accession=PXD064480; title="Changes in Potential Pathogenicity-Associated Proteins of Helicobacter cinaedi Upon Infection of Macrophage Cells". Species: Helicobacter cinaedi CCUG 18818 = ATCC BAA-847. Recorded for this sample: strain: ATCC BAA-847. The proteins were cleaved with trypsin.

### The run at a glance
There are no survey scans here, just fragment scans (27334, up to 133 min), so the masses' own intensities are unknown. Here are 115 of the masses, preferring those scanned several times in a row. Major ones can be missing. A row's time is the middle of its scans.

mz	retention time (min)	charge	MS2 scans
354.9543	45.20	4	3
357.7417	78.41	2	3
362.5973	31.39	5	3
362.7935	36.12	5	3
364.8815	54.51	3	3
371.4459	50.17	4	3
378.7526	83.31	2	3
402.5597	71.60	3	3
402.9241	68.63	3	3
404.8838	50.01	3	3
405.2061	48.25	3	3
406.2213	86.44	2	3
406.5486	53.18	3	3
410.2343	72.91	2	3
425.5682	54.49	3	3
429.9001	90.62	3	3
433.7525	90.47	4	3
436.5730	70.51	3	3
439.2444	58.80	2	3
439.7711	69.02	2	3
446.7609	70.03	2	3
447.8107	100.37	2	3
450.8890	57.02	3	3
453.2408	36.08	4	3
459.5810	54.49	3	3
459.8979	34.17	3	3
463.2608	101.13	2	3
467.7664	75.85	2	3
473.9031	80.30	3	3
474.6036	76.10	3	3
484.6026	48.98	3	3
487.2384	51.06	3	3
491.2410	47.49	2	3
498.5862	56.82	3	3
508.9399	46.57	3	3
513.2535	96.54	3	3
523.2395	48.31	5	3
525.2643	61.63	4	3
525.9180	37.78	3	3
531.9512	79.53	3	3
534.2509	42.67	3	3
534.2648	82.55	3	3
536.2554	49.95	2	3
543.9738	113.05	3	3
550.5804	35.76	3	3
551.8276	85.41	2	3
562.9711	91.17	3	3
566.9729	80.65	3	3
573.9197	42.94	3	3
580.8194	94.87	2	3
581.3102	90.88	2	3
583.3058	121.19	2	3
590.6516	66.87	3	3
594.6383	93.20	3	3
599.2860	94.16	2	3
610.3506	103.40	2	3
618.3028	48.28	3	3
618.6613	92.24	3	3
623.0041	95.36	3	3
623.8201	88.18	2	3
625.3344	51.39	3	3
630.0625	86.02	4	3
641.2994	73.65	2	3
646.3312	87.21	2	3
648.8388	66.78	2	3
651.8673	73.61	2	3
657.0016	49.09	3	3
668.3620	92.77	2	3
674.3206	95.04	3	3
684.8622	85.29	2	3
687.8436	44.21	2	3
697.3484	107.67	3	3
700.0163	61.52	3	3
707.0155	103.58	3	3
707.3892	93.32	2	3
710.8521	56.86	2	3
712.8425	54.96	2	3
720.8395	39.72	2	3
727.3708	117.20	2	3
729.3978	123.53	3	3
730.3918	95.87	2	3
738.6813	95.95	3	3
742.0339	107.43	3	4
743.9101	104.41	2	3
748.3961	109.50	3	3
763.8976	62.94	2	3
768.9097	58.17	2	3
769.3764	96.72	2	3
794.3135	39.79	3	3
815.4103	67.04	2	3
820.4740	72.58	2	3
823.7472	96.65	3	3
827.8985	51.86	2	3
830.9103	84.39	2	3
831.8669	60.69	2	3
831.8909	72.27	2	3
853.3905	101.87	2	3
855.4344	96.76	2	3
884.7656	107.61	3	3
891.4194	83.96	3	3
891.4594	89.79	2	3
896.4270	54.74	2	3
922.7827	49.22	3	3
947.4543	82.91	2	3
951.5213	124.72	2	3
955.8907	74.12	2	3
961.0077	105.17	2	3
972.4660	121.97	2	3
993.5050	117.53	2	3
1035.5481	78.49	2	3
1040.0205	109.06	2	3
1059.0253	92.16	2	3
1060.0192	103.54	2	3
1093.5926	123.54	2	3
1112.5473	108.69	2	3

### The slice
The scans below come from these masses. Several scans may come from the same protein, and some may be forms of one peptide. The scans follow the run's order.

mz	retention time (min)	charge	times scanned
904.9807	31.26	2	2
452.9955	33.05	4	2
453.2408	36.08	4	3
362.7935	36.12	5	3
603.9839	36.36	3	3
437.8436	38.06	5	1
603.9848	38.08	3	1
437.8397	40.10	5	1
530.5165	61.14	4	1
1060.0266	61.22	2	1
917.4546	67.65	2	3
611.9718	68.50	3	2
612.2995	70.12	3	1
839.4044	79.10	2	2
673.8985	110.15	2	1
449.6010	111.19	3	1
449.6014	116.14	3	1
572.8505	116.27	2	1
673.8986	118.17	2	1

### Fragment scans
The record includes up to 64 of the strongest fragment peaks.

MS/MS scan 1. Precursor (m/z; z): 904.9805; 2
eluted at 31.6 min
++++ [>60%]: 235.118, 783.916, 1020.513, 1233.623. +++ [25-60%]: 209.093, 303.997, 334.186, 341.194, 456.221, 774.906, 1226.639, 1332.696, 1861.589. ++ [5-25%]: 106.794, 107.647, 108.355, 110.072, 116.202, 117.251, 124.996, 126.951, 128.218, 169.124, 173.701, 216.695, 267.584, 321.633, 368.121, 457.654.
Ion assignments:
341.194,y3 +HGK
456.221,y4 +D
1020.513,y10
1233.623,y12 +NV
1332.696,y13 +V
783.916,y15++ +PH
774.906,y15-H2O++
235.118,internal PH
334.186,internal PHV
110.072,immonium H
Plausible peptides:
1. NKPHVNVGTIGHVDHGK (prob. 0.90)
Protein: Elongation factor Tu (tuf, A0AAI8QHM7)

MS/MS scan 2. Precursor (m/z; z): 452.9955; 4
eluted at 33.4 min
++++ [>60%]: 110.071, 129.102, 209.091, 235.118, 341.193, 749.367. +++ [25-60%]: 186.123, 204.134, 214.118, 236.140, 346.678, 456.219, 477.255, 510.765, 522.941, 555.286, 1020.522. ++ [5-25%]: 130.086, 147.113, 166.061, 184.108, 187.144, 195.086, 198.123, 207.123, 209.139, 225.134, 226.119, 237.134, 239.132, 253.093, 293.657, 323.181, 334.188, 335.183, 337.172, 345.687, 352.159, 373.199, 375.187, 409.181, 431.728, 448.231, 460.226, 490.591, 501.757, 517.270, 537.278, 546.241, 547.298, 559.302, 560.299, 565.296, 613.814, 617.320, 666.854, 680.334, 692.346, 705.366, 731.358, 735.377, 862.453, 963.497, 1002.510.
Same neutral mass as scan 1, at another charge, but 2 min later. Shared peaks include that scan's y3, y4 and y10.
Ion assignments:
147.113,y1 +K
204.134,y2 +G
341.193,y3 +H
456.219,y4 +D
555.286,y5 +V
692.346,y6 +H
346.678,y6++
749.367,y7 +G
375.187,y7++
862.453,y8 +I
431.728,y8++
963.497,y9 +T
1020.522,y10 +G
510.765,y10++
560.299,y11++ +V
617.320,y12++ +N
666.854,y13++ +V
735.377,y14++ +H
490.591,y14+++
522.941,y15+++ +P
477.255,b4
239.132,b4++
345.687,b6++ +VN
559.302,b11++
129.102,y1-H2O
130.086,y1-NH3
186.123,y2-H2O
323.181,y3-H2O
537.278,y5-H2O
731.358,y7-H2O
1002.510,y10-H2O
501.757,y10-H2O++
225.134,b2-H2O
226.119,b2-NH3
460.226,b4-NH3
337.172,b6-NH3++
195.086,internal GH
207.123,internal PH-CO
209.139,internal HV-CO
214.118,internal VN
235.118,internal PH
237.134,internal HV
253.093,internal DH
334.188,internal PHV
352.159,internal HVD
409.181,internal GHVD
448.231,internal PHVN
547.298,internal PHVNV
110.071,immonium H
Plausible peptides:
1. NKPHVNVGTIGHVDHGK (prob. 0.99)
Protein: Elongation factor Tu (tuf, A0AAI8QHM7)

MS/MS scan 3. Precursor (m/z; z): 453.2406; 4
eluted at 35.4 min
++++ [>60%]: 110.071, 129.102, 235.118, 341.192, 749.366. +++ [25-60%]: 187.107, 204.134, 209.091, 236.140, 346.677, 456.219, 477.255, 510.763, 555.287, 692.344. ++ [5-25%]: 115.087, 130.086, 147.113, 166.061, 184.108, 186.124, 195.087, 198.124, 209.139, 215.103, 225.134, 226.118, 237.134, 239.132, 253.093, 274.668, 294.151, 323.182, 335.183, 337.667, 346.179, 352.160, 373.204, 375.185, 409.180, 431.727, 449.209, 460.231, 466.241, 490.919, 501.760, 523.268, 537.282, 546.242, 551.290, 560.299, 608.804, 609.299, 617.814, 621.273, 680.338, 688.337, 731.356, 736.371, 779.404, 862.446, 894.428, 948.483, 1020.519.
Relative to scan 2, the neutral mass is about 0.98 Da heavier. Shared peaks include scan 2's y6++, y7, y7++, y8, y8++, y10, y10++ and y11++. Moved by the same mass, divided by the ion's charge: scan 2's b6++ to 346.179, y12++ to 617.814, y14+++ to 490.919, y15+++ to 523.268.
Ion assignments:
147.113,y1 +K
204.134,y2 +G
341.192,y3 +H
456.219,y4 +D
555.287,y5 +V
692.344,y6 +H
346.677,y6++
749.366,y7 +G
375.185,y7++
862.446,y8 +I
431.727,y8++
1020.519,y10 +GT
510.763,y10++
560.299,y11++ +V
617.814,y12++ +N[+0.9840]
490.919,y14+++ +HV
523.268,y15+++ +P
477.255,b4
239.132,b4++
346.179,b6++ +VN[+0.9840]
948.483,b9 +VGT
129.102,y1-H2O
130.086,y1-NH3
186.124,y2-H2O
187.107,y2-NH3
323.182,y3-H2O
537.282,y5-H2O
731.356,y7-H2O
501.760,y10-H2O++
608.804,y12-H2O++
609.299,y12-NH3++
225.134,b2-H2O
226.118,b2-NH3
460.231,b4-NH3
337.667,b6-NH3++
551.290,b11-NH3++
195.087,internal GH
209.139,internal HV-CO
215.103,internal VN[+0.9840]
235.118,internal PH
237.134,internal HV
253.093,internal DH
352.160,internal HVN[+0.9840]
409.180,internal GHVD
110.071,immonium H
Plausible peptides:
1. NKPHVN[+0.9840]VGTIGHVDHGK (prob. 0.98)
Protein: Elongation factor Tu (tuf, A0AAI8QHM7)

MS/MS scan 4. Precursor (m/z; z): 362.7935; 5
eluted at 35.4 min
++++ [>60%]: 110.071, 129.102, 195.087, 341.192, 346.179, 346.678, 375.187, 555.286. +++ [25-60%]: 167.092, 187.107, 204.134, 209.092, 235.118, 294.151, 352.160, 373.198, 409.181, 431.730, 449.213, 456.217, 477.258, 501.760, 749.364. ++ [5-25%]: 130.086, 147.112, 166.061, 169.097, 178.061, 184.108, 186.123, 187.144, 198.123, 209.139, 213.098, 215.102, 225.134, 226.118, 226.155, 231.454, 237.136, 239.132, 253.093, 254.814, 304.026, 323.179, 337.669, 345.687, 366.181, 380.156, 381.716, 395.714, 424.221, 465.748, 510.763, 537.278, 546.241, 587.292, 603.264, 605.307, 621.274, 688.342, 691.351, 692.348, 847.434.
The same neutral mass as scan 3, at another charge and at about the same time. Shared peaks include scan 3's y4, y5, y6, y6++, y7, y7++, y8++ and y10++.
Ion assignments:
147.112,y1 +K
204.134,y2 +G
341.192,y3 +H
456.217,y4 +D
555.286,y5 +V
692.348,y6 +H
346.678,y6++
231.454,y6+++
749.364,y7 +G
375.187,y7++
431.730,y8++ +I
510.763,y10++ +GT
477.258,b4
239.132,b4++
691.351,b6 +VN[+0.9840]
346.179,b6++
395.714,b7++ +V
847.434,b8 +G
424.221,b8++
129.102,y1-H2O
130.086,y1-NH3
186.123,y2-H2O
187.107,y2-NH3
323.179,y3-H2O
537.278,y5-H2O
366.181,y7-H2O++
501.760,y10-H2O++
225.134,b2-H2O
226.118,b2-NH3
337.669,b6-NH3++
465.748,b9-H2O++
167.092,internal GH-CO
195.087,internal GH
209.139,internal HV-CO
215.102,internal VN[+0.9840]
226.155,internal KP
235.118,internal PH
237.136,internal HV
253.093,internal DH
352.160,internal HVN[+0.9840]
409.181,internal GHVD
449.213,internal PHVN[+0.9840]
605.307,internal PHVN[+0.9840]VG
110.071,immonium H
Plausible peptides:
1. NKPHVN[+0.9840]VGTIGHVDHGK (prob. 0.95)
Protein: Elongation factor Tu (tuf, A0AAI8QHM7)

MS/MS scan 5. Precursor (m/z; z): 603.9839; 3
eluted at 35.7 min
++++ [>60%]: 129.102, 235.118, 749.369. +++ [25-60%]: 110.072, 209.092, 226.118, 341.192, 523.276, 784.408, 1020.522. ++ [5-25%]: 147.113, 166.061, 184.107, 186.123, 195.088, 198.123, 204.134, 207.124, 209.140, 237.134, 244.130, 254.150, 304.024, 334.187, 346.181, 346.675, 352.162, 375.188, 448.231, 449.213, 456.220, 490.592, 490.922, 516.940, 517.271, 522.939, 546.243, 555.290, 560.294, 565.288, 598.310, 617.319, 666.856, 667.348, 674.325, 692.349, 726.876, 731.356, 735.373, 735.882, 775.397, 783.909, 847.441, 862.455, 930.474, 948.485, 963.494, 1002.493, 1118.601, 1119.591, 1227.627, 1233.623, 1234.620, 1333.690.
The same neutral mass as scan 4, in a different charge state and at about the same time. A modification may sit on another residue here, which would move the fragments between the two sites. Recurring here: that scan's y2, y3, y4, y5, y6, y6++, y7 and y7++.
Ion assignments:
147.113,y1 +K
204.134,y2 +G
341.192,y3 +H
456.220,y4 +D
555.290,y5 +V
692.349,y6 +H
346.675,y6++
749.369,y7 +G
375.188,y7++
862.455,y8 +I
963.494,y9 +T
1020.522,y10 +G
1119.591,y11 +V
560.294,y11++
1233.623,y12 +N
617.319,y12++
666.856,y13++ +V
490.592,y14+++ +H
783.909,y15++ +P
522.939,y15+++
244.130,b2 +N[+0.9840]K
346.181,b6++
847.441,b8 +VG
948.485,b9 +T
1118.601,b11 +IG
735.373,b14++ +HVD
129.102,y1-H2O
186.123,y2-H2O
731.356,y7-H2O
1002.493,y10-H2O
775.397,y15-NH3++
226.118,b2-H2O
674.325,b6-NH3
930.474,b9-H2O
726.876,b14-NH3++
598.310,precursor-NH3+++
195.088,internal GH
207.124,internal PH-CO
209.140,internal HV-CO
235.118,internal PH
237.134,internal HV
334.187,internal PHV
352.162,internal HVD
448.231,internal PHVN
110.072,immonium H
523.276,y15+++ isotope
784.408,y15++ isotope
1234.620,y12 isotope
Plausible peptides:
1. N[+0.9840]KPHVNVGTIGHVDHGK (prob. 0.55)
2. NKPHVN[+0.9840]VGTIGHVDHGK (prob. 0.40)
Protein: Elongation factor Tu (tuf, A0AAI8QHM7)

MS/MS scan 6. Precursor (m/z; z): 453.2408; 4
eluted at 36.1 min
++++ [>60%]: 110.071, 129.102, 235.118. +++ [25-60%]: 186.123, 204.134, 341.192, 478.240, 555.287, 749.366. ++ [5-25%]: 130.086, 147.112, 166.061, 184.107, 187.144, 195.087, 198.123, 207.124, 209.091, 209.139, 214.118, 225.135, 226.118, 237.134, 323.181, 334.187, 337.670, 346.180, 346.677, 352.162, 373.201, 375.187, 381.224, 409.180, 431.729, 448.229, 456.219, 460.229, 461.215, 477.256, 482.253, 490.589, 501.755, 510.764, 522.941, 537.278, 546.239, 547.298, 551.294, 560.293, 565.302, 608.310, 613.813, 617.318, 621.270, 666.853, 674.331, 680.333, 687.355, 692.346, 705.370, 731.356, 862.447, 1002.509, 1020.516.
The same precursor as scan 3. A modification may sit on another residue here, which would move the fragments between the two sites. Recurring here: scan 3's y6++, y7, y7++, y8, y8++, y10, y10++ and y11++.
Ion assignments:
147.112,y1 +K
204.134,y2 +G
341.192,y3 +H
456.219,y4 +D
555.287,y5 +V
692.346,y6 +H
346.677,y6++
749.366,y7 +G
375.187,y7++
862.447,y8 +I
431.729,y8++
482.253,y9++ +T
1020.516,y10 +G
510.764,y10++
560.293,y11++ +V
617.318,y12++ +N
666.853,y13++ +V
522.941,y15+++ +PH
478.240,b4
346.180,b6++ +VN
490.589,b14+++
129.102,y1-H2O
130.086,y1-NH3
186.123,y2-H2O
323.181,y3-H2O
537.278,y5-H2O
731.356,y7-H2O
1002.509,y10-H2O
501.755,y10-H2O++
608.310,y12-H2O++
226.118,b2-H2O
460.229,b4-H2O
461.215,b4-NH3
195.087,internal GH
207.124,internal PH-CO
209.139,internal HV-CO
214.118,internal VN
235.118,internal PH
237.134,internal HV
334.187,internal PHV
352.162,internal HVD
409.180,internal GHVD
448.229,internal PHVN
547.298,internal PHVNV
110.071,immonium H
Plausible peptides:
1. N[+0.9840]KPHVNVGTIGHVDHGK (prob. 0.70)
Protein: Elongation factor Tu (tuf, A0AAI8QHM7), if the peptide is right

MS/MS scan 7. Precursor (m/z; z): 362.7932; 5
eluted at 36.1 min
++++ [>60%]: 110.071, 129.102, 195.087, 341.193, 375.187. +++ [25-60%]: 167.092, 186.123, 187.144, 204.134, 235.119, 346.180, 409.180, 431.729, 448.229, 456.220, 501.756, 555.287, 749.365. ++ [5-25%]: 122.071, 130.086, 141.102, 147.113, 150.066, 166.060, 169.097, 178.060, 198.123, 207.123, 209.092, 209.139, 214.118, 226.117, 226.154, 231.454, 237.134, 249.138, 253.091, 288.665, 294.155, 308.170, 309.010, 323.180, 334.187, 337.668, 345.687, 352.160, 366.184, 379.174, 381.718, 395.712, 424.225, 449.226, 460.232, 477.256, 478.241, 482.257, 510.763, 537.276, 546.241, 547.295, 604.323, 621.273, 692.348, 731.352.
The same precursor as scan 4. Shared peaks include scan 4's y4, y5, y6, y6+++, y7, y7++, y8++ and y10++.
Ion assignments:
147.113,y1 +K
204.134,y2 +G
341.193,y3 +H
456.220,y4 +D
555.287,y5 +V
692.348,y6 +H
231.454,y6+++
749.365,y7 +G
375.187,y7++
431.729,y8++ +I
482.257,y9++ +T
510.763,y10++ +G
477.256,b4
288.665,b5++ +V
346.180,b6++ +N[+0.9840]
395.712,b7++ +V
424.225,b8++ +G
129.102,y1-H2O
130.086,y1-NH3
186.123,y2-H2O
323.180,y3-H2O
537.276,y5-H2O
731.352,y7-H2O
366.184,y7-H2O++
501.756,y10-H2O++
226.117,b2-NH3
460.232,b4-NH3
337.668,b6-NH3++
167.092,internal GH-CO
195.087,internal GH
207.123,internal PH-CO
209.139,internal HV-CO
226.154,internal KP
235.119,internal PH
237.134,internal HV
253.091,internal DH
294.155,internal GHV
308.170,internal IGH
334.187,internal PHV
352.160,internal HVN[+0.9840]
409.180,internal GHVD
110.071,immonium H
Plausible peptides:
1. NKPHVN[+0.9840]VGTIGHVDHGK (prob. 0.75)
2. N[+0.9840]KPHVNVGTIGHVDHGK (prob. 0.20)
Protein: Elongation factor Tu (tuf, A0AAI8QHM7)

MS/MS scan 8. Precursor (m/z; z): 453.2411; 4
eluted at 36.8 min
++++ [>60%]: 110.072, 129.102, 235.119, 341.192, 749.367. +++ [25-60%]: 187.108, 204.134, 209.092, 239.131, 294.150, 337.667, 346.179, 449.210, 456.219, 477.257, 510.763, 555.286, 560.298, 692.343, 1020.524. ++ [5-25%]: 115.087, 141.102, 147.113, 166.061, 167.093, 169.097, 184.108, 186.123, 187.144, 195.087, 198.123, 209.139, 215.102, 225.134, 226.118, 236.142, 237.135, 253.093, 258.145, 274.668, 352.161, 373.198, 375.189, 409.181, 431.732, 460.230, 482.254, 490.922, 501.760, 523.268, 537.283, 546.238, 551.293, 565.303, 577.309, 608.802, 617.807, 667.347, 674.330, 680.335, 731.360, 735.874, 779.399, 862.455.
Same precursor as scan 3. Shared peaks include scan 3's y8, y8++, y10, y10++, y11++, y12++, y14+++ and y15+++.
Ion assignments:
147.113,y1 +K
204.134,y2 +G
341.192,y3 +H
456.219,y4 +D
555.286,y5 +V
692.343,y6 +H
749.367,y7 +G
375.189,y7++
862.455,y8 +I
431.732,y8++
482.254,y9++ +T
1020.524,y10 +G
510.763,y10++
560.298,y11++ +V
617.807,y12++ +N[+0.9840]
667.347,y13++ +V
735.874,y14++ +H
490.922,y14+++
523.268,y15+++ +P
477.257,b4
239.131,b4++
346.179,b6++ +VN[+0.9840]
129.102,y1-H2O
186.123,y2-H2O
187.108,y2-NH3
537.283,y5-H2O
731.360,y7-H2O
501.760,y10-H2O++
608.802,y12-H2O++
225.134,b2-H2O
226.118,b2-NH3
460.230,b4-NH3
674.330,b6-NH3
337.667,b6-NH3++
551.293,b11-NH3++
167.093,internal GH-CO
195.087,internal GH
209.139,internal HV-CO
215.102,internal VN[+0.9840]
235.119,internal PH
237.135,internal HV
253.093,internal DH
258.145,internal VGT
352.161,internal HVN[+0.9840]
409.181,internal GHVD
110.072,immonium H
Plausible peptides:
1. NKPHVN[+0.9840]VGTIGHVDHGK (prob. 0.95)
Protein: Elongation factor Tu (tuf, A0AAI8QHM7)

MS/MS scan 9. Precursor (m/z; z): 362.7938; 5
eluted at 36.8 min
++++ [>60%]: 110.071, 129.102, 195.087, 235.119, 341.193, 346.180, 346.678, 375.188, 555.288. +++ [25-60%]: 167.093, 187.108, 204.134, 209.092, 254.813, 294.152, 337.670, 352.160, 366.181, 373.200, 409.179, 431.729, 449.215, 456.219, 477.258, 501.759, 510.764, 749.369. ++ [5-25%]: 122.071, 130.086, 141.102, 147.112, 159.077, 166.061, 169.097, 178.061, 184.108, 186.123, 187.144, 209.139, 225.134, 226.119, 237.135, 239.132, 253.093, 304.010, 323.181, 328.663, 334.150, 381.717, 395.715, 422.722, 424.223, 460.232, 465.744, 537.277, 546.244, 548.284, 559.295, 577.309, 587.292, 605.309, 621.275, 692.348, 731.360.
The same neutral mass as scan 3, at another charge. Recurring here: scan 3's y4, y5, y6, y6++, y7, y7++, y8++ and y10++.
Ion assignments:
147.112,y1 +K
204.134,y2 +G
341.193,y3 +H
456.219,y4 +D
555.288,y5 +V
692.348,y6 +H
346.678,y6++
749.369,y7 +G
375.188,y7++
431.729,y8++ +I
510.764,y10++ +GT
477.258,b4
239.132,b4++
346.180,b6++ +VN[+0.9840]
395.715,b7++ +V
424.223,b8++ +G
129.102,y1-H2O
130.086,y1-NH3
186.123,y2-H2O
187.108,y2-NH3
323.181,y3-H2O
537.277,y5-H2O
731.360,y7-H2O
366.181,y7-H2O++
422.722,y8-H2O++
501.759,y10-H2O++
225.134,b2-H2O
226.119,b2-NH3
460.232,b4-NH3
559.295,b5-NH3
337.670,b6-NH3++
465.744,b9-H2O++
159.077,internal GT
167.093,internal GH-CO
195.087,internal GH
209.139,internal HV-CO
235.119,internal PH
237.135,internal HV
253.093,internal DH
352.160,internal HVN[+0.9840]
449.215,internal PHVN[+0.9840]
548.284,internal PHVN[+0.9840]V
110.071,immonium H
Plausible peptides:
1. NKPHVN[+0.9840]VGTIGHVDHGK (prob. 0.90)
Protein: Elongation factor Tu (tuf, A0AAI8QHM7)

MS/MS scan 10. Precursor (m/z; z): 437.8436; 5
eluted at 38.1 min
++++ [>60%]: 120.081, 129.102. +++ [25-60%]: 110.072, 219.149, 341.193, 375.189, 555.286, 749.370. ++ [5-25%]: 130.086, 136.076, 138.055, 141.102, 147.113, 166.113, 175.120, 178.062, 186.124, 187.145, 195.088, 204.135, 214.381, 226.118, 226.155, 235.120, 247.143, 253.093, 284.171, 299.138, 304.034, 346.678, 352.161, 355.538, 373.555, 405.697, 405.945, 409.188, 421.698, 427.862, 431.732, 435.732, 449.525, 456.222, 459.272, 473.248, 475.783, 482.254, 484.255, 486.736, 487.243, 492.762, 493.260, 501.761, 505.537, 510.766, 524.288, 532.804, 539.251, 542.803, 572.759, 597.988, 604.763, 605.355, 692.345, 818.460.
Ion assignments:
147.113,y1 +K
204.135,y2 +G
341.193,y3 +H
456.222,y4 +D
555.286,y5 +V
692.345,y6 +H
346.678,y6++
749.370,y7 +G
375.189,y7++
431.732,y8++ +I
482.254,y9++ +T
510.766,y10++ +G
247.143,b2 +FV
475.783,b8++
532.804,b9++ +N
355.538,b9+++
129.102,y1-H2O
130.086,y1-NH3
186.124,y2-H2O
473.248,y9-H2O++
501.761,y10-H2O++
524.288,b9-NH3++
219.149,a2
195.088,internal GH
226.155,internal KP
235.120,internal PH
253.093,internal DH
352.161,internal HVD
110.072,immonium H
120.081,immonium F
Plausible peptides:
1. FVKNKPHVNVGTIGHVDHGK at M+2 (prob. 0.99)
Protein: Elongation factor Tu (tuf, A0AAI8QHM7)

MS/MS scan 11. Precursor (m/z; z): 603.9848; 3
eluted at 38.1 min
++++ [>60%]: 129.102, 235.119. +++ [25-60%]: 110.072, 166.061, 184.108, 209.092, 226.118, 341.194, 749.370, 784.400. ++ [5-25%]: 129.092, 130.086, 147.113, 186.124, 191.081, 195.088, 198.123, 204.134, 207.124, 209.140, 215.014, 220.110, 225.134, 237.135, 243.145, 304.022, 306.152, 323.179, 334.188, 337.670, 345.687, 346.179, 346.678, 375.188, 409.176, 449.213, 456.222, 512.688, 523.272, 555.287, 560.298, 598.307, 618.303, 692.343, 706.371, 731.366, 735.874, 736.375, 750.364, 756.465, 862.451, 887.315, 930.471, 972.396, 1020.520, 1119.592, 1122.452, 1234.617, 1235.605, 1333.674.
The same neutral mass as scan 9, at another charge. Recurring here: that scan's y2, y3, y4, y5, y6, y6++, y7 and y7++.
Ion assignments:
147.113,y1 +K
204.134,y2 +G
341.194,y3 +H
456.222,y4 +D
555.287,y5 +V
692.343,y6 +H
346.678,y6++
749.370,y7 +G
375.188,y7++
862.451,y8 +I
1020.520,y10 +GT
1119.592,y11 +V
560.298,y11++
1234.617,y12 +N[+0.9840]
1333.674,y13 +V
735.874,y14++ +H
784.400,y15++ +P
523.272,y15+++
243.145,b2 +NK
346.179,b6++
129.102,y1-H2O
130.086,y1-NH3
186.124,y2-H2O
731.366,y7-H2O
225.134,b2-H2O
226.118,b2-NH3
337.670,b6-NH3++
930.471,b9-H2O
598.307,precursor-NH3+++
195.088,internal GH
207.124,internal PH-CO
209.140,internal HV-CO
235.119,internal PH
237.135,internal HV
334.188,internal PHV
449.213,internal PHVN[+0.9840]
110.072,immonium H
736.375,y14++ isotope
Plausible peptides:
1. NKPHVN[+0.9840]VGTIGHVDHGK (prob. 0.99)
Protein: Elongation factor Tu (tuf, A0AAI8QHM7)

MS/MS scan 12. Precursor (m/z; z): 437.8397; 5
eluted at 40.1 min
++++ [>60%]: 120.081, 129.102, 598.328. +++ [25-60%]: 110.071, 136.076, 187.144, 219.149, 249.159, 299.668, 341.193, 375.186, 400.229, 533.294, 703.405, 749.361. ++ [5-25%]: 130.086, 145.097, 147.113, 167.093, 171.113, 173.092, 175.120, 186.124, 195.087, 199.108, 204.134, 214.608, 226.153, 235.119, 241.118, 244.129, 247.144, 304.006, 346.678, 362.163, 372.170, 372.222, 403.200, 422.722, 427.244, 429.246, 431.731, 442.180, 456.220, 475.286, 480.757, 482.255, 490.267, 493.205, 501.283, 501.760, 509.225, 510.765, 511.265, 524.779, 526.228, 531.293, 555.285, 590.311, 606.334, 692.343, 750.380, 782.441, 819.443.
Ion assignments:
147.113,y1 +K
204.134,y2 +G
341.193,y3 +H
456.220,y4 +D
555.285,y5 +V
692.343,y6 +H
346.678,y6++
749.361,y7 +G
375.186,y7++
431.731,y8++ +I
482.255,y9++ +T
510.765,y10++ +G
247.144,b2 +FV
490.267,b4 +KN[+0.9840]
533.294,b9++
129.102,y1-H2O
130.086,y1-NH3
186.124,y2-H2O
422.722,y8-H2O++
501.760,y10-H2O++
524.779,b9-NH3++
219.149,a2
372.222,internal KN[+0.9840]K
110.071,immonium H
120.081,immonium F
511.265,y10++ isotope
Plausible peptides:
1. FVKN[+0.9840]KPHVNVGTIGHVDHGK at M+1 (prob. 0.75)
2. FVKNKPHVN[+0.9840]VGTIGHVDHGK at M+1 (prob. 0.15)
Protein: Elongation factor Tu (tuf, A0AAI8QHM7)

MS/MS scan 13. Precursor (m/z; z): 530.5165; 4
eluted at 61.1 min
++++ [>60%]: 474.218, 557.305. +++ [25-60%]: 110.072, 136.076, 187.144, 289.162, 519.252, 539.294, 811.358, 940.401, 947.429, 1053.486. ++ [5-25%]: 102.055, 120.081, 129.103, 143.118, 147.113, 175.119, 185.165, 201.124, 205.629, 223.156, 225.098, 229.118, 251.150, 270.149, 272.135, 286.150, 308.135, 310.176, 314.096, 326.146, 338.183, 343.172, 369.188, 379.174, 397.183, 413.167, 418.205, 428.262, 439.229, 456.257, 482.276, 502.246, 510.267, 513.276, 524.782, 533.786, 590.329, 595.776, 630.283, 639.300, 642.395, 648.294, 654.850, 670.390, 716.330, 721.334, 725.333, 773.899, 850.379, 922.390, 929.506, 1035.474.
Ion assignments:
175.119,y1 +R
289.162,y2 +N
418.205,y3 +E
519.252,y4 +T
648.294,y5 +E
811.358,y6 +Y
940.401,y7 +E
1053.486,y8 +I
595.776,y9++ +H
725.333,y12++ +ATS
286.150,b2 +ER
343.172,b3 +G
456.257,b4 +I
557.305,b5 +T
670.390,b6 +I
929.506,b9 +ATS
533.786,b10++ +H
590.329,b11++ +I
654.850,b12++ +E
272.135,y2-NH3
630.283,y5-H2O
922.390,y7-H2O
1035.474,y8-H2O
716.330,y12-H2O++
326.146,b3-NH3
439.229,b4-NH3
539.294,b5-H2O
270.149,b5-H2O++
524.782,b10-H2O++
102.055,a1
428.262,a4
642.395,a6
223.156,internal HI-CO
225.098,internal SH
251.150,internal HI
338.183,internal SHI
397.183,internal ATSH
110.072,immonium H
136.076,immonium Y
Plausible peptides:
1. ERGITIATSHIEYETENR (prob. 0.98)
Protein: Elongation factor Tu (tuf, A0AAI8QHM7)

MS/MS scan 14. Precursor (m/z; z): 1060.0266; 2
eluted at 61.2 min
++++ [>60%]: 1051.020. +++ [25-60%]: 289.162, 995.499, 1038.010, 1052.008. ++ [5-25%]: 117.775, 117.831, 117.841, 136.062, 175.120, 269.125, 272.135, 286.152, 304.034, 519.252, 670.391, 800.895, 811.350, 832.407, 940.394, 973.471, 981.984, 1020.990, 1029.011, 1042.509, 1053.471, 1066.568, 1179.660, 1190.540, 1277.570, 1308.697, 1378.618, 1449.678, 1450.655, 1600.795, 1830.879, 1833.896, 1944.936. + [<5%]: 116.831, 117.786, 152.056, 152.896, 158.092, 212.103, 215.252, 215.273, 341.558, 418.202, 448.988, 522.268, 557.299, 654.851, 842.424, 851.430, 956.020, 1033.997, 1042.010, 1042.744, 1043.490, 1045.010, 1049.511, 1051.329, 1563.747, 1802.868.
The same neutral mass as scan 13, at another charge and at about the same time. Recurring here: scan 13's b12++, y1, y2, y3, y4, y6, y7 and y8.
Ion assignments:
175.120,y1 +R
289.162,y2 +N
418.202,y3 +E
519.252,y4 +T
811.350,y6 +YE
940.394,y7 +E
1053.471,y8 +I
1190.540,y9 +H
1277.570,y10 +S
1378.618,y11 +T
1449.678,y12 +A
832.407,y14++ +TI
1833.896,y16 +GI
995.499,y17++ +R
286.152,b2 +ER
557.299,b5 +GIT
670.391,b6 +I
1066.568,b10
1179.660,b11 +I
1308.697,b12 +E
654.851,b12++
1600.795,b14 +YE
800.895,b14++
851.430,b15++ +T
1830.879,b16 +E
1944.936,b17 +N
158.092,y1-NH3
272.135,y2-NH3
269.125,b2-NH3
842.424,b15-H2O++
1051.020,precursor-H2O++
Plausible peptides:
1. ERGITIATSHIEYETENR (prob. 0.99)
Protein: Elongation factor Tu (tuf, A0AAI8QHM7)

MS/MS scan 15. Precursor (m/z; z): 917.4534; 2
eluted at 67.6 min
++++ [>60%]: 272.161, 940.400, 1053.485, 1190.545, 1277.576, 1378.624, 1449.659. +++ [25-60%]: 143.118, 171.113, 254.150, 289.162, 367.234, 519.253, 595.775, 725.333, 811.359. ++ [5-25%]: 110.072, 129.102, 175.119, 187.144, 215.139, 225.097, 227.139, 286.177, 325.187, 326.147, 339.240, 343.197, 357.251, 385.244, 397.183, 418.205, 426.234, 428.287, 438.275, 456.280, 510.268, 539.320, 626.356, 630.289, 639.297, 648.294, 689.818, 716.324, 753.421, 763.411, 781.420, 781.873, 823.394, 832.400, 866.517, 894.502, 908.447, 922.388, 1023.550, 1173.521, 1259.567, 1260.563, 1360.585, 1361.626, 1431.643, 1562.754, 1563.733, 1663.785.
Against scan 13, this peptide measures about 285.14 Da lighter. Shared peaks include scan 13's y3, y4, y5, y6, y7, y8, y9++ and y12++. Shifted by that mass: that scan's b4 to 171.113 (b2 here), b5 to 272.161 (b3 here), b6 to 385.244 (b4 here).
Ion assignments:
175.119,y1 +R
289.162,y2 +N
418.205,y3 +E
519.253,y4 +T
648.294,y5 +E
811.359,y6 +Y
940.400,y7 +E
1053.485,y8 +I
1190.545,y9 +H
595.775,y9++
1277.576,y10 +S
639.297,y10++
1378.624,y11 +T
689.818,y11++
1449.659,y12 +A
725.333,y12++
1562.754,y13 +I
781.873,y13++
1663.785,y14 +T
832.400,y14++
171.113,b2 +GI
272.161,b3 +T
385.244,b4 +I
456.280,b5 +A
781.420,b8 +TSH
894.502,b9 +I
1023.550,b10 +E
630.289,y5-H2O
922.388,y7-H2O
1173.521,y9-NH3
1259.567,y10-H2O
1431.643,y12-H2O
716.324,y12-H2O++
823.394,y14-H2O++
254.150,b3-H2O
367.234,b4-H2O
438.275,b5-H2O
539.320,b6-H2O
626.356,b7-H2O
763.411,b8-H2O
143.118,a2
357.251,a4
428.287,a5
753.421,a8
908.447,precursor-H2O++
187.144,internal IT-CO
215.139,internal IT
225.097,internal SH
286.177,internal TIA
326.147,internal TSH
397.183,internal ATSH
110.072,immonium H
1260.563,y10-H2O isotope
Plausible peptides:
1. GITIATSHIEYETENR (prob. 0.99)
Protein: Elongation factor Tu (tuf, A0AAI8QHM7)

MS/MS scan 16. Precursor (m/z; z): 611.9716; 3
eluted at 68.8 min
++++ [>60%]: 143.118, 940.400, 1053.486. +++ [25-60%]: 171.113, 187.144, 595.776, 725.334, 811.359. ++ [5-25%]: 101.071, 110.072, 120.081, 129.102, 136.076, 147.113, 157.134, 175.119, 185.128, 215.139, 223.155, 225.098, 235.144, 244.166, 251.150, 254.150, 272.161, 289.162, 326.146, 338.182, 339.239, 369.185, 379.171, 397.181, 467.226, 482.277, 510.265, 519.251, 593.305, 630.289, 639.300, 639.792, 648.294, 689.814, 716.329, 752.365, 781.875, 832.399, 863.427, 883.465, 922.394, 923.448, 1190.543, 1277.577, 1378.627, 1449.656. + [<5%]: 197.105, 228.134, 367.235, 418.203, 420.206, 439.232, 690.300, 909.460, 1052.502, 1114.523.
Same neutral mass as scan 15, at another charge. The peaks in common include scan 15's y9++, y10, y11, y11++, y12, y12++, y13++ and y14++.
Ion assignments:
175.119,y1 +R
289.162,y2 +N
418.203,y3 +E
519.251,y4 +T
648.294,y5 +E
811.359,y6 +Y
940.400,y7 +E
1053.486,y8 +I
1190.543,y9 +H
595.776,y9++
1277.577,y10 +S
1378.627,y11 +T
689.814,y11++
1449.656,y12 +A
725.334,y12++
781.875,y13++ +I
832.399,y14++ +T
171.113,b2 +GI
272.161,b3 +T
630.289,y5-H2O
397.181,y6-H2O++
922.394,y7-H2O
716.329,y12-H2O++
254.150,b3-H2O
367.235,b4-H2O
143.118,a2
244.166,a3
157.134,internal IA-CO
185.128,internal IA
187.144,internal IT-CO
197.105,internal SH-CO
215.139,internal IT
223.155,internal HI-CO
225.098,internal SH
251.150,internal HI
326.146,internal TSH
338.182,internal SHI
439.232,internal TSHI
467.226,internal SHIE
110.072,immonium H
136.076,immonium Y
Plausible peptides:
1. GITIATSHIEYETENR (prob. 0.99)
Protein: Elongation factor Tu (tuf, A0AAI8QHM7)

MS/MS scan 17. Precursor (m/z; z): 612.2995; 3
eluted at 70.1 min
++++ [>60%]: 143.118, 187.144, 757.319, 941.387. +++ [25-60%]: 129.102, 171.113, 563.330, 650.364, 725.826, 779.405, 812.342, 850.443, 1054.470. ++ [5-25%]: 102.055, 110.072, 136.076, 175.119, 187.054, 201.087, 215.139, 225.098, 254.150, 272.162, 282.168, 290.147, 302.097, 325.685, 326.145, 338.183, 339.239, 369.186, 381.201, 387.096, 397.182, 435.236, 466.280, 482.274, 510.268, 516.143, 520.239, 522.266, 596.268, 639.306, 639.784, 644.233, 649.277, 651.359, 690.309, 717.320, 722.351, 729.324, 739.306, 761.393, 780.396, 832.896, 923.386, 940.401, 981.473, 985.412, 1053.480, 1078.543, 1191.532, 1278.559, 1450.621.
Relative to scan 16, the neutral mass is about 0.98 Da heavier. The peaks in common include scan 16's b2, b3 and y1. Shifted by that mass: that scan's y2 to 290.147, y4 to 520.239, y5 to 649.277, y6 to 812.342, y7 to 941.387.
Ion assignments:
175.119,y1 +R
290.147,y2 +N[+0.9840]
520.239,y4 +TE
649.277,y5 +E
812.342,y6 +Y
941.387,y7 +E
1054.470,y8 +I
1191.532,y9 +H
596.268,y9++
1278.559,y10 +S
639.784,y10++
690.309,y11++ +T
725.826,y12++ +A
832.896,y14++ +TI
171.113,b2 +GI
272.162,b3 +T
717.320,y12-NH3++
254.150,b3-H2O
143.118,a2
187.144,internal IT-CO
215.139,internal IT
225.098,internal SH
326.145,internal TSH
338.183,internal SHI
397.182,internal ATSH
102.055,immonium E
110.072,immonium H
136.076,immonium Y
Plausible peptides:
1. GITIATSHIEYETEN[+0.9840]R (prob. 0.99)
Protein: Elongation factor Tu (tuf, A0AAI8QHM7)

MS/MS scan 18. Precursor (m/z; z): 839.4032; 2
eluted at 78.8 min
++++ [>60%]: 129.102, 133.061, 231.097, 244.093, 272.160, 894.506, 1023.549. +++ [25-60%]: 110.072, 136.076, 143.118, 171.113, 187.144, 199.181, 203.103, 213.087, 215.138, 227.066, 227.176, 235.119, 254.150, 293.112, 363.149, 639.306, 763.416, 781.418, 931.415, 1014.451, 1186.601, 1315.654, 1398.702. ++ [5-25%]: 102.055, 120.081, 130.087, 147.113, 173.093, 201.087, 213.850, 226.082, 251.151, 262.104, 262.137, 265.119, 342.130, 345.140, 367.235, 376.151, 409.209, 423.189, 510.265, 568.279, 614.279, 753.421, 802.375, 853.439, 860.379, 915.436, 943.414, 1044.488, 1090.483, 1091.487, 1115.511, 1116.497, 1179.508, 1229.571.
Against scan 15, the neutral mass is about 156.10 Da lighter. The peaks in common include that scan's b2, b3, b8, b9 and b10. Moved by the same mass: that scan's y2 to 133.061 (y1 here), y3 to 262.104 (y2 here), y4 to 363.149 (y3 here).
Ion assignments:
133.061,y1 +N
262.104,y2 +E
363.149,y3 +T
171.113,b2 +GI
272.160,b3 +T
781.418,b8
894.506,b9 +I
1023.549,b10 +E
1186.601,b11 +Y
1315.654,b12 +E
244.093,y2-H2O
345.140,y3-H2O
802.375,y14-NH3++
254.150,b3-H2O
367.235,b4-H2O
763.416,b8-H2O
1398.702,b13-H2O
143.118,a2
753.421,a8
173.093,internal AT
187.144,internal IT-CO
203.103,internal ET-CO
213.087,internal ET-H2O
215.138,internal IT
231.097,internal ET
251.151,internal HI
265.119,internal EY-CO
293.112,internal EY
102.055,immonium E
110.072,immonium H
136.076,immonium Y
Plausible peptides:
1. GITIATSHIEYETEN (prob. 0.99)
Protein: Elongation factor Tu (tuf, A0AAI8QHM7)

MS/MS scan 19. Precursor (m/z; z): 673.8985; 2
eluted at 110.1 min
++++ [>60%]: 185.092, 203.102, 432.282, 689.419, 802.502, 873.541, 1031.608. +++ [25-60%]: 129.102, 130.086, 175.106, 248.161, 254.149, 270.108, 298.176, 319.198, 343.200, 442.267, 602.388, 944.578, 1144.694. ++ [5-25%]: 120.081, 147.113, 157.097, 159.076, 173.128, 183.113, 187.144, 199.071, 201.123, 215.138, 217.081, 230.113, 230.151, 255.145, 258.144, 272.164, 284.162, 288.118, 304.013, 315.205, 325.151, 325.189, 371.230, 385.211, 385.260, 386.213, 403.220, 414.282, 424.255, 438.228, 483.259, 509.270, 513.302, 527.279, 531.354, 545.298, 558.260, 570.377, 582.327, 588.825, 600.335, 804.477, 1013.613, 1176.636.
Ion assignments:
147.113,y1 +K
248.161,y2 +T
319.198,y3 +A
432.282,y4 +L
531.354,y5 +V
602.388,y6 +A
689.419,y7 +S
802.502,y8 +I
873.541,y9 +A
944.578,y10 +A
1031.608,y11 +S
1144.694,y12 +L
203.102,b2 +TT
403.220,b4 +LS
545.298,b6 +AA
129.102,y1-H2O
130.086,y1-NH3
230.151,y2-H2O
185.092,b2-H2O
298.176,b3-H2O
385.211,b4-H2O
527.279,b6-H2O
175.106,a2
159.076,internal SA
173.128,internal LS-CO
183.113,internal LS-H2O
187.144,internal TL-CO
201.123,internal LS
215.138,internal TL
230.113,internal SAA
258.144,internal SAV
343.200,internal LSAA
371.230,internal ISAV
Plausible peptides:
1. TTLSAAISAVLATK (prob. 0.99)
Protein: Elongation factor Tu (tuf, A0AAI8QHM7)

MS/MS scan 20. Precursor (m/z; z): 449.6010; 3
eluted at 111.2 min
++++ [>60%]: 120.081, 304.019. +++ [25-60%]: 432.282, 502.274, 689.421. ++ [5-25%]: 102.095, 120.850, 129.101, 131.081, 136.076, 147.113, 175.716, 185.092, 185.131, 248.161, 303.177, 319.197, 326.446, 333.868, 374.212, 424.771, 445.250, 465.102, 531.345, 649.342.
Same neutral mass as scan 19, in a different charge state. The peaks in common include that scan's y1, y2, y3, y4, y5 and y7.
Ion assignments:
147.113,y1 +K
248.161,y2 +T
319.197,y3 +A
432.282,y4 +L
531.345,y5 +V
689.421,y7 +SA
129.101,y1-H2O
185.092,b2-H2O
Plausible peptides:
1. TTLSAAISAVLATK (prob. 0.90)
Protein: Elongation factor Tu (tuf, A0AAI8QHM7)

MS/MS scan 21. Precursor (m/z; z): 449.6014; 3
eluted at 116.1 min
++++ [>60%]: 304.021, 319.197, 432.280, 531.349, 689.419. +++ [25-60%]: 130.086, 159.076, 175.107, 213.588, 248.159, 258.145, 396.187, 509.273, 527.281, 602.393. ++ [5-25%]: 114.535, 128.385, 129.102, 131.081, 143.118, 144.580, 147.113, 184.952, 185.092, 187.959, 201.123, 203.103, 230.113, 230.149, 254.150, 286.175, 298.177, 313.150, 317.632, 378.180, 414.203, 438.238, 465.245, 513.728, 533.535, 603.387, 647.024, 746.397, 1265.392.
The same neutral mass as scan 19, in a different charge state, but 6 min later. The peaks in common include that scan's b2, y1, y2, y3, y4, y5, y6 and y7.
Ion assignments:
147.113,y1 +K
248.159,y2 +T
319.197,y3 +A
432.280,y4 +L
531.349,y5 +V
602.393,y6 +A
689.419,y7 +S
203.103,b2 +TT
129.102,y1-H2O
130.086,y1-NH3
230.149,y2-H2O
185.092,b2-H2O
298.177,b3-H2O
527.281,b6-H2O
175.107,a2
131.081,internal SA-CO
159.076,internal SA
201.123,internal LS
230.113,internal SAA
258.145,internal SAV
286.175,internal LAT
Plausible peptides:
1. TTLSAAISAVLATK (prob. 0.99)
Protein: Elongation factor Tu (tuf, A0AAI8QHM7)

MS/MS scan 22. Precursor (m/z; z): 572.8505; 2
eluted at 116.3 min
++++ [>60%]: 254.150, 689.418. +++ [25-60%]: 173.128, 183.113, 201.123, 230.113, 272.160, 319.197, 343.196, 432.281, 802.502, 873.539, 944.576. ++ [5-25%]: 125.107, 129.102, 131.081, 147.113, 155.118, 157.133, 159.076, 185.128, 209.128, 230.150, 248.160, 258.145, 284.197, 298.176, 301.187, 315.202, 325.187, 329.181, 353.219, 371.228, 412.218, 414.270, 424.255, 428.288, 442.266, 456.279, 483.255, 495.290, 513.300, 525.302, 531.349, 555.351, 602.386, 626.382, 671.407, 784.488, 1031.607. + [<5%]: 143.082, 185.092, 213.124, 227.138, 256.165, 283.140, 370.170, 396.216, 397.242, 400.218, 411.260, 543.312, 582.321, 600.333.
Relative to scan 20, the neutral mass is about 202.09 Da lighter. The peaks in common include scan 20's y1, y2, y3, y4, y5 and y7.
Ion assignments:
147.113,y1 +K
248.160,y2 +T
319.197,y3 +A
432.281,y4 +L
531.349,y5 +V
602.386,y6 +A
689.418,y7 +S
802.502,y8 +I
873.539,y9 +A
944.576,y10 +A
1031.607,y11 +S
201.123,b2 +LS
272.160,b3 +A
343.196,b4 +A
456.279,b5 +I
543.312,b6 +S
129.102,y1-H2O
230.150,y2-H2O
301.187,y3-H2O
414.270,y4-H2O
671.407,y7-H2O
784.488,y8-H2O
183.113,b2-H2O
254.150,b3-H2O
325.187,b4-H2O
525.302,b6-H2O
173.128,a2
315.202,a4
428.288,a5
131.081,internal SA-CO
143.082,internal AA
157.133,internal AI-CO
159.076,internal SA
185.128,internal AI
230.113,internal SAA
256.165,internal AAI
258.145,internal SAV
284.197,internal AVL
371.228,internal ISAV
Plausible peptides:
1. LSAAISAVLATK (prob. 0.99)
Protein: Elongation factor Tu (tuf, A0AAI8QHM7)

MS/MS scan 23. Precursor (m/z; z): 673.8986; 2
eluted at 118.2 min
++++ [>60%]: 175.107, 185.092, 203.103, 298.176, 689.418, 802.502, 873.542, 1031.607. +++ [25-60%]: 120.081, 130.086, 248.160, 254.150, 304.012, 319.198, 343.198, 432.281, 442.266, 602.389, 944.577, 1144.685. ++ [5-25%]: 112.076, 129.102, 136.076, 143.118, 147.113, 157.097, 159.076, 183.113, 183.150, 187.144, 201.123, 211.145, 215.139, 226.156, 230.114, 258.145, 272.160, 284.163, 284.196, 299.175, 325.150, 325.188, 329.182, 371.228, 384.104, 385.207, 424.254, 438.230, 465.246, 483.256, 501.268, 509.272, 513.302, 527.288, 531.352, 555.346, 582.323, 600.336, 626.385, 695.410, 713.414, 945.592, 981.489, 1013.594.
The same precursor as scan 19, but 8 min later. Recurring here: scan 19's y5, y6, y7, y8, y9, y10, y11 and y12.
Ion assignments:
147.113,y1 +K
248.160,y2 +T
319.198,y3 +A
432.281,y4 +L
531.352,y5 +V
602.389,y6 +A
689.418,y7 +S
802.502,y8 +I
873.542,y9 +A
944.577,y10 +A
1031.607,y11 +S
1144.685,y12 +L
203.103,b2 +TT
129.102,y1-H2O
130.086,y1-NH3
1013.594,y11-H2O
185.092,b2-H2O
298.176,b3-H2O
385.207,b4-H2O
527.288,b6-H2O
175.107,a2
159.076,internal SA
183.113,internal LS-H2O
187.144,internal TL-CO
201.123,internal LS
215.139,internal TL
230.114,internal SAA
254.150,internal LSA-H2O
258.145,internal SAV
272.160,internal LSA
284.196,internal AVL
343.198,internal LSAA
371.228,internal ISAV
Plausible peptides:
1. TTLSAAISAVLATK (prob. 0.99)
Protein: Elongation factor Tu (tuf, A0AAI8QHM7)

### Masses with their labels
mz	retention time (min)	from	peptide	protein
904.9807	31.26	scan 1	NKPHVNVGTIGHVDHGK	tuf
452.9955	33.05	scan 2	NKPHVNVGTIGHVDHGK	tuf
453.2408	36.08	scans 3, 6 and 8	NKPHVN[+0.9840]VGTIGHVDHGK	tuf
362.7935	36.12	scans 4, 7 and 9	NKPHVN[+0.9840]VGTIGHVDHGK	tuf
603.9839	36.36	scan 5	N[+0.9840]KPHVNVGTIGHVDHGK (site uncertain)	tuf
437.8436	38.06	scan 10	FVKNKPHVNVGTIGHVDHGK at M+2	tuf
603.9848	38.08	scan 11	NKPHVN[+0.9840]VGTIGHVDHGK	tuf
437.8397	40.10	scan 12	FVKN[+0.9840]KPHVNVGTIGHVDHGK at M+1 (uncertain)	tuf
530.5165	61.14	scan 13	ERGITIATSHIEYETENR	tuf
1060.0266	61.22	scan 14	ERGITIATSHIEYETENR	tuf
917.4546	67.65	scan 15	GITIATSHIEYETENR	tuf
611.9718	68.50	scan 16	GITIATSHIEYETENR	tuf
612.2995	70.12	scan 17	GITIATSHIEYETEN[+0.9840]R	tuf
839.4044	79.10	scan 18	GITIATSHIEYETEN	tuf
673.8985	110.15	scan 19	TTLSAAISAVLATK	tuf
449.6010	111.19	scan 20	TTLSAAISAVLATK	tuf
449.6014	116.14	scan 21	TTLSAAISAVLATK	tuf
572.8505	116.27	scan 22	LSAAISAVLATK	tuf
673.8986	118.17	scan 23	TTLSAAISAVLATK	tuf

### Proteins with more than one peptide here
- Scans 1, 2, 3, 4, 5, 7, 8, 9, 10, 11, 12, 13, 14, 15, 16, 17, 18, 19, 20, 21, 22 and 23: 7 peptides of Elongation factor Tu (tuf, A0AAI8QHM7). These scans cover residues 6-39 and 58-75 of its 399 residues. Scan 6 may belong here too.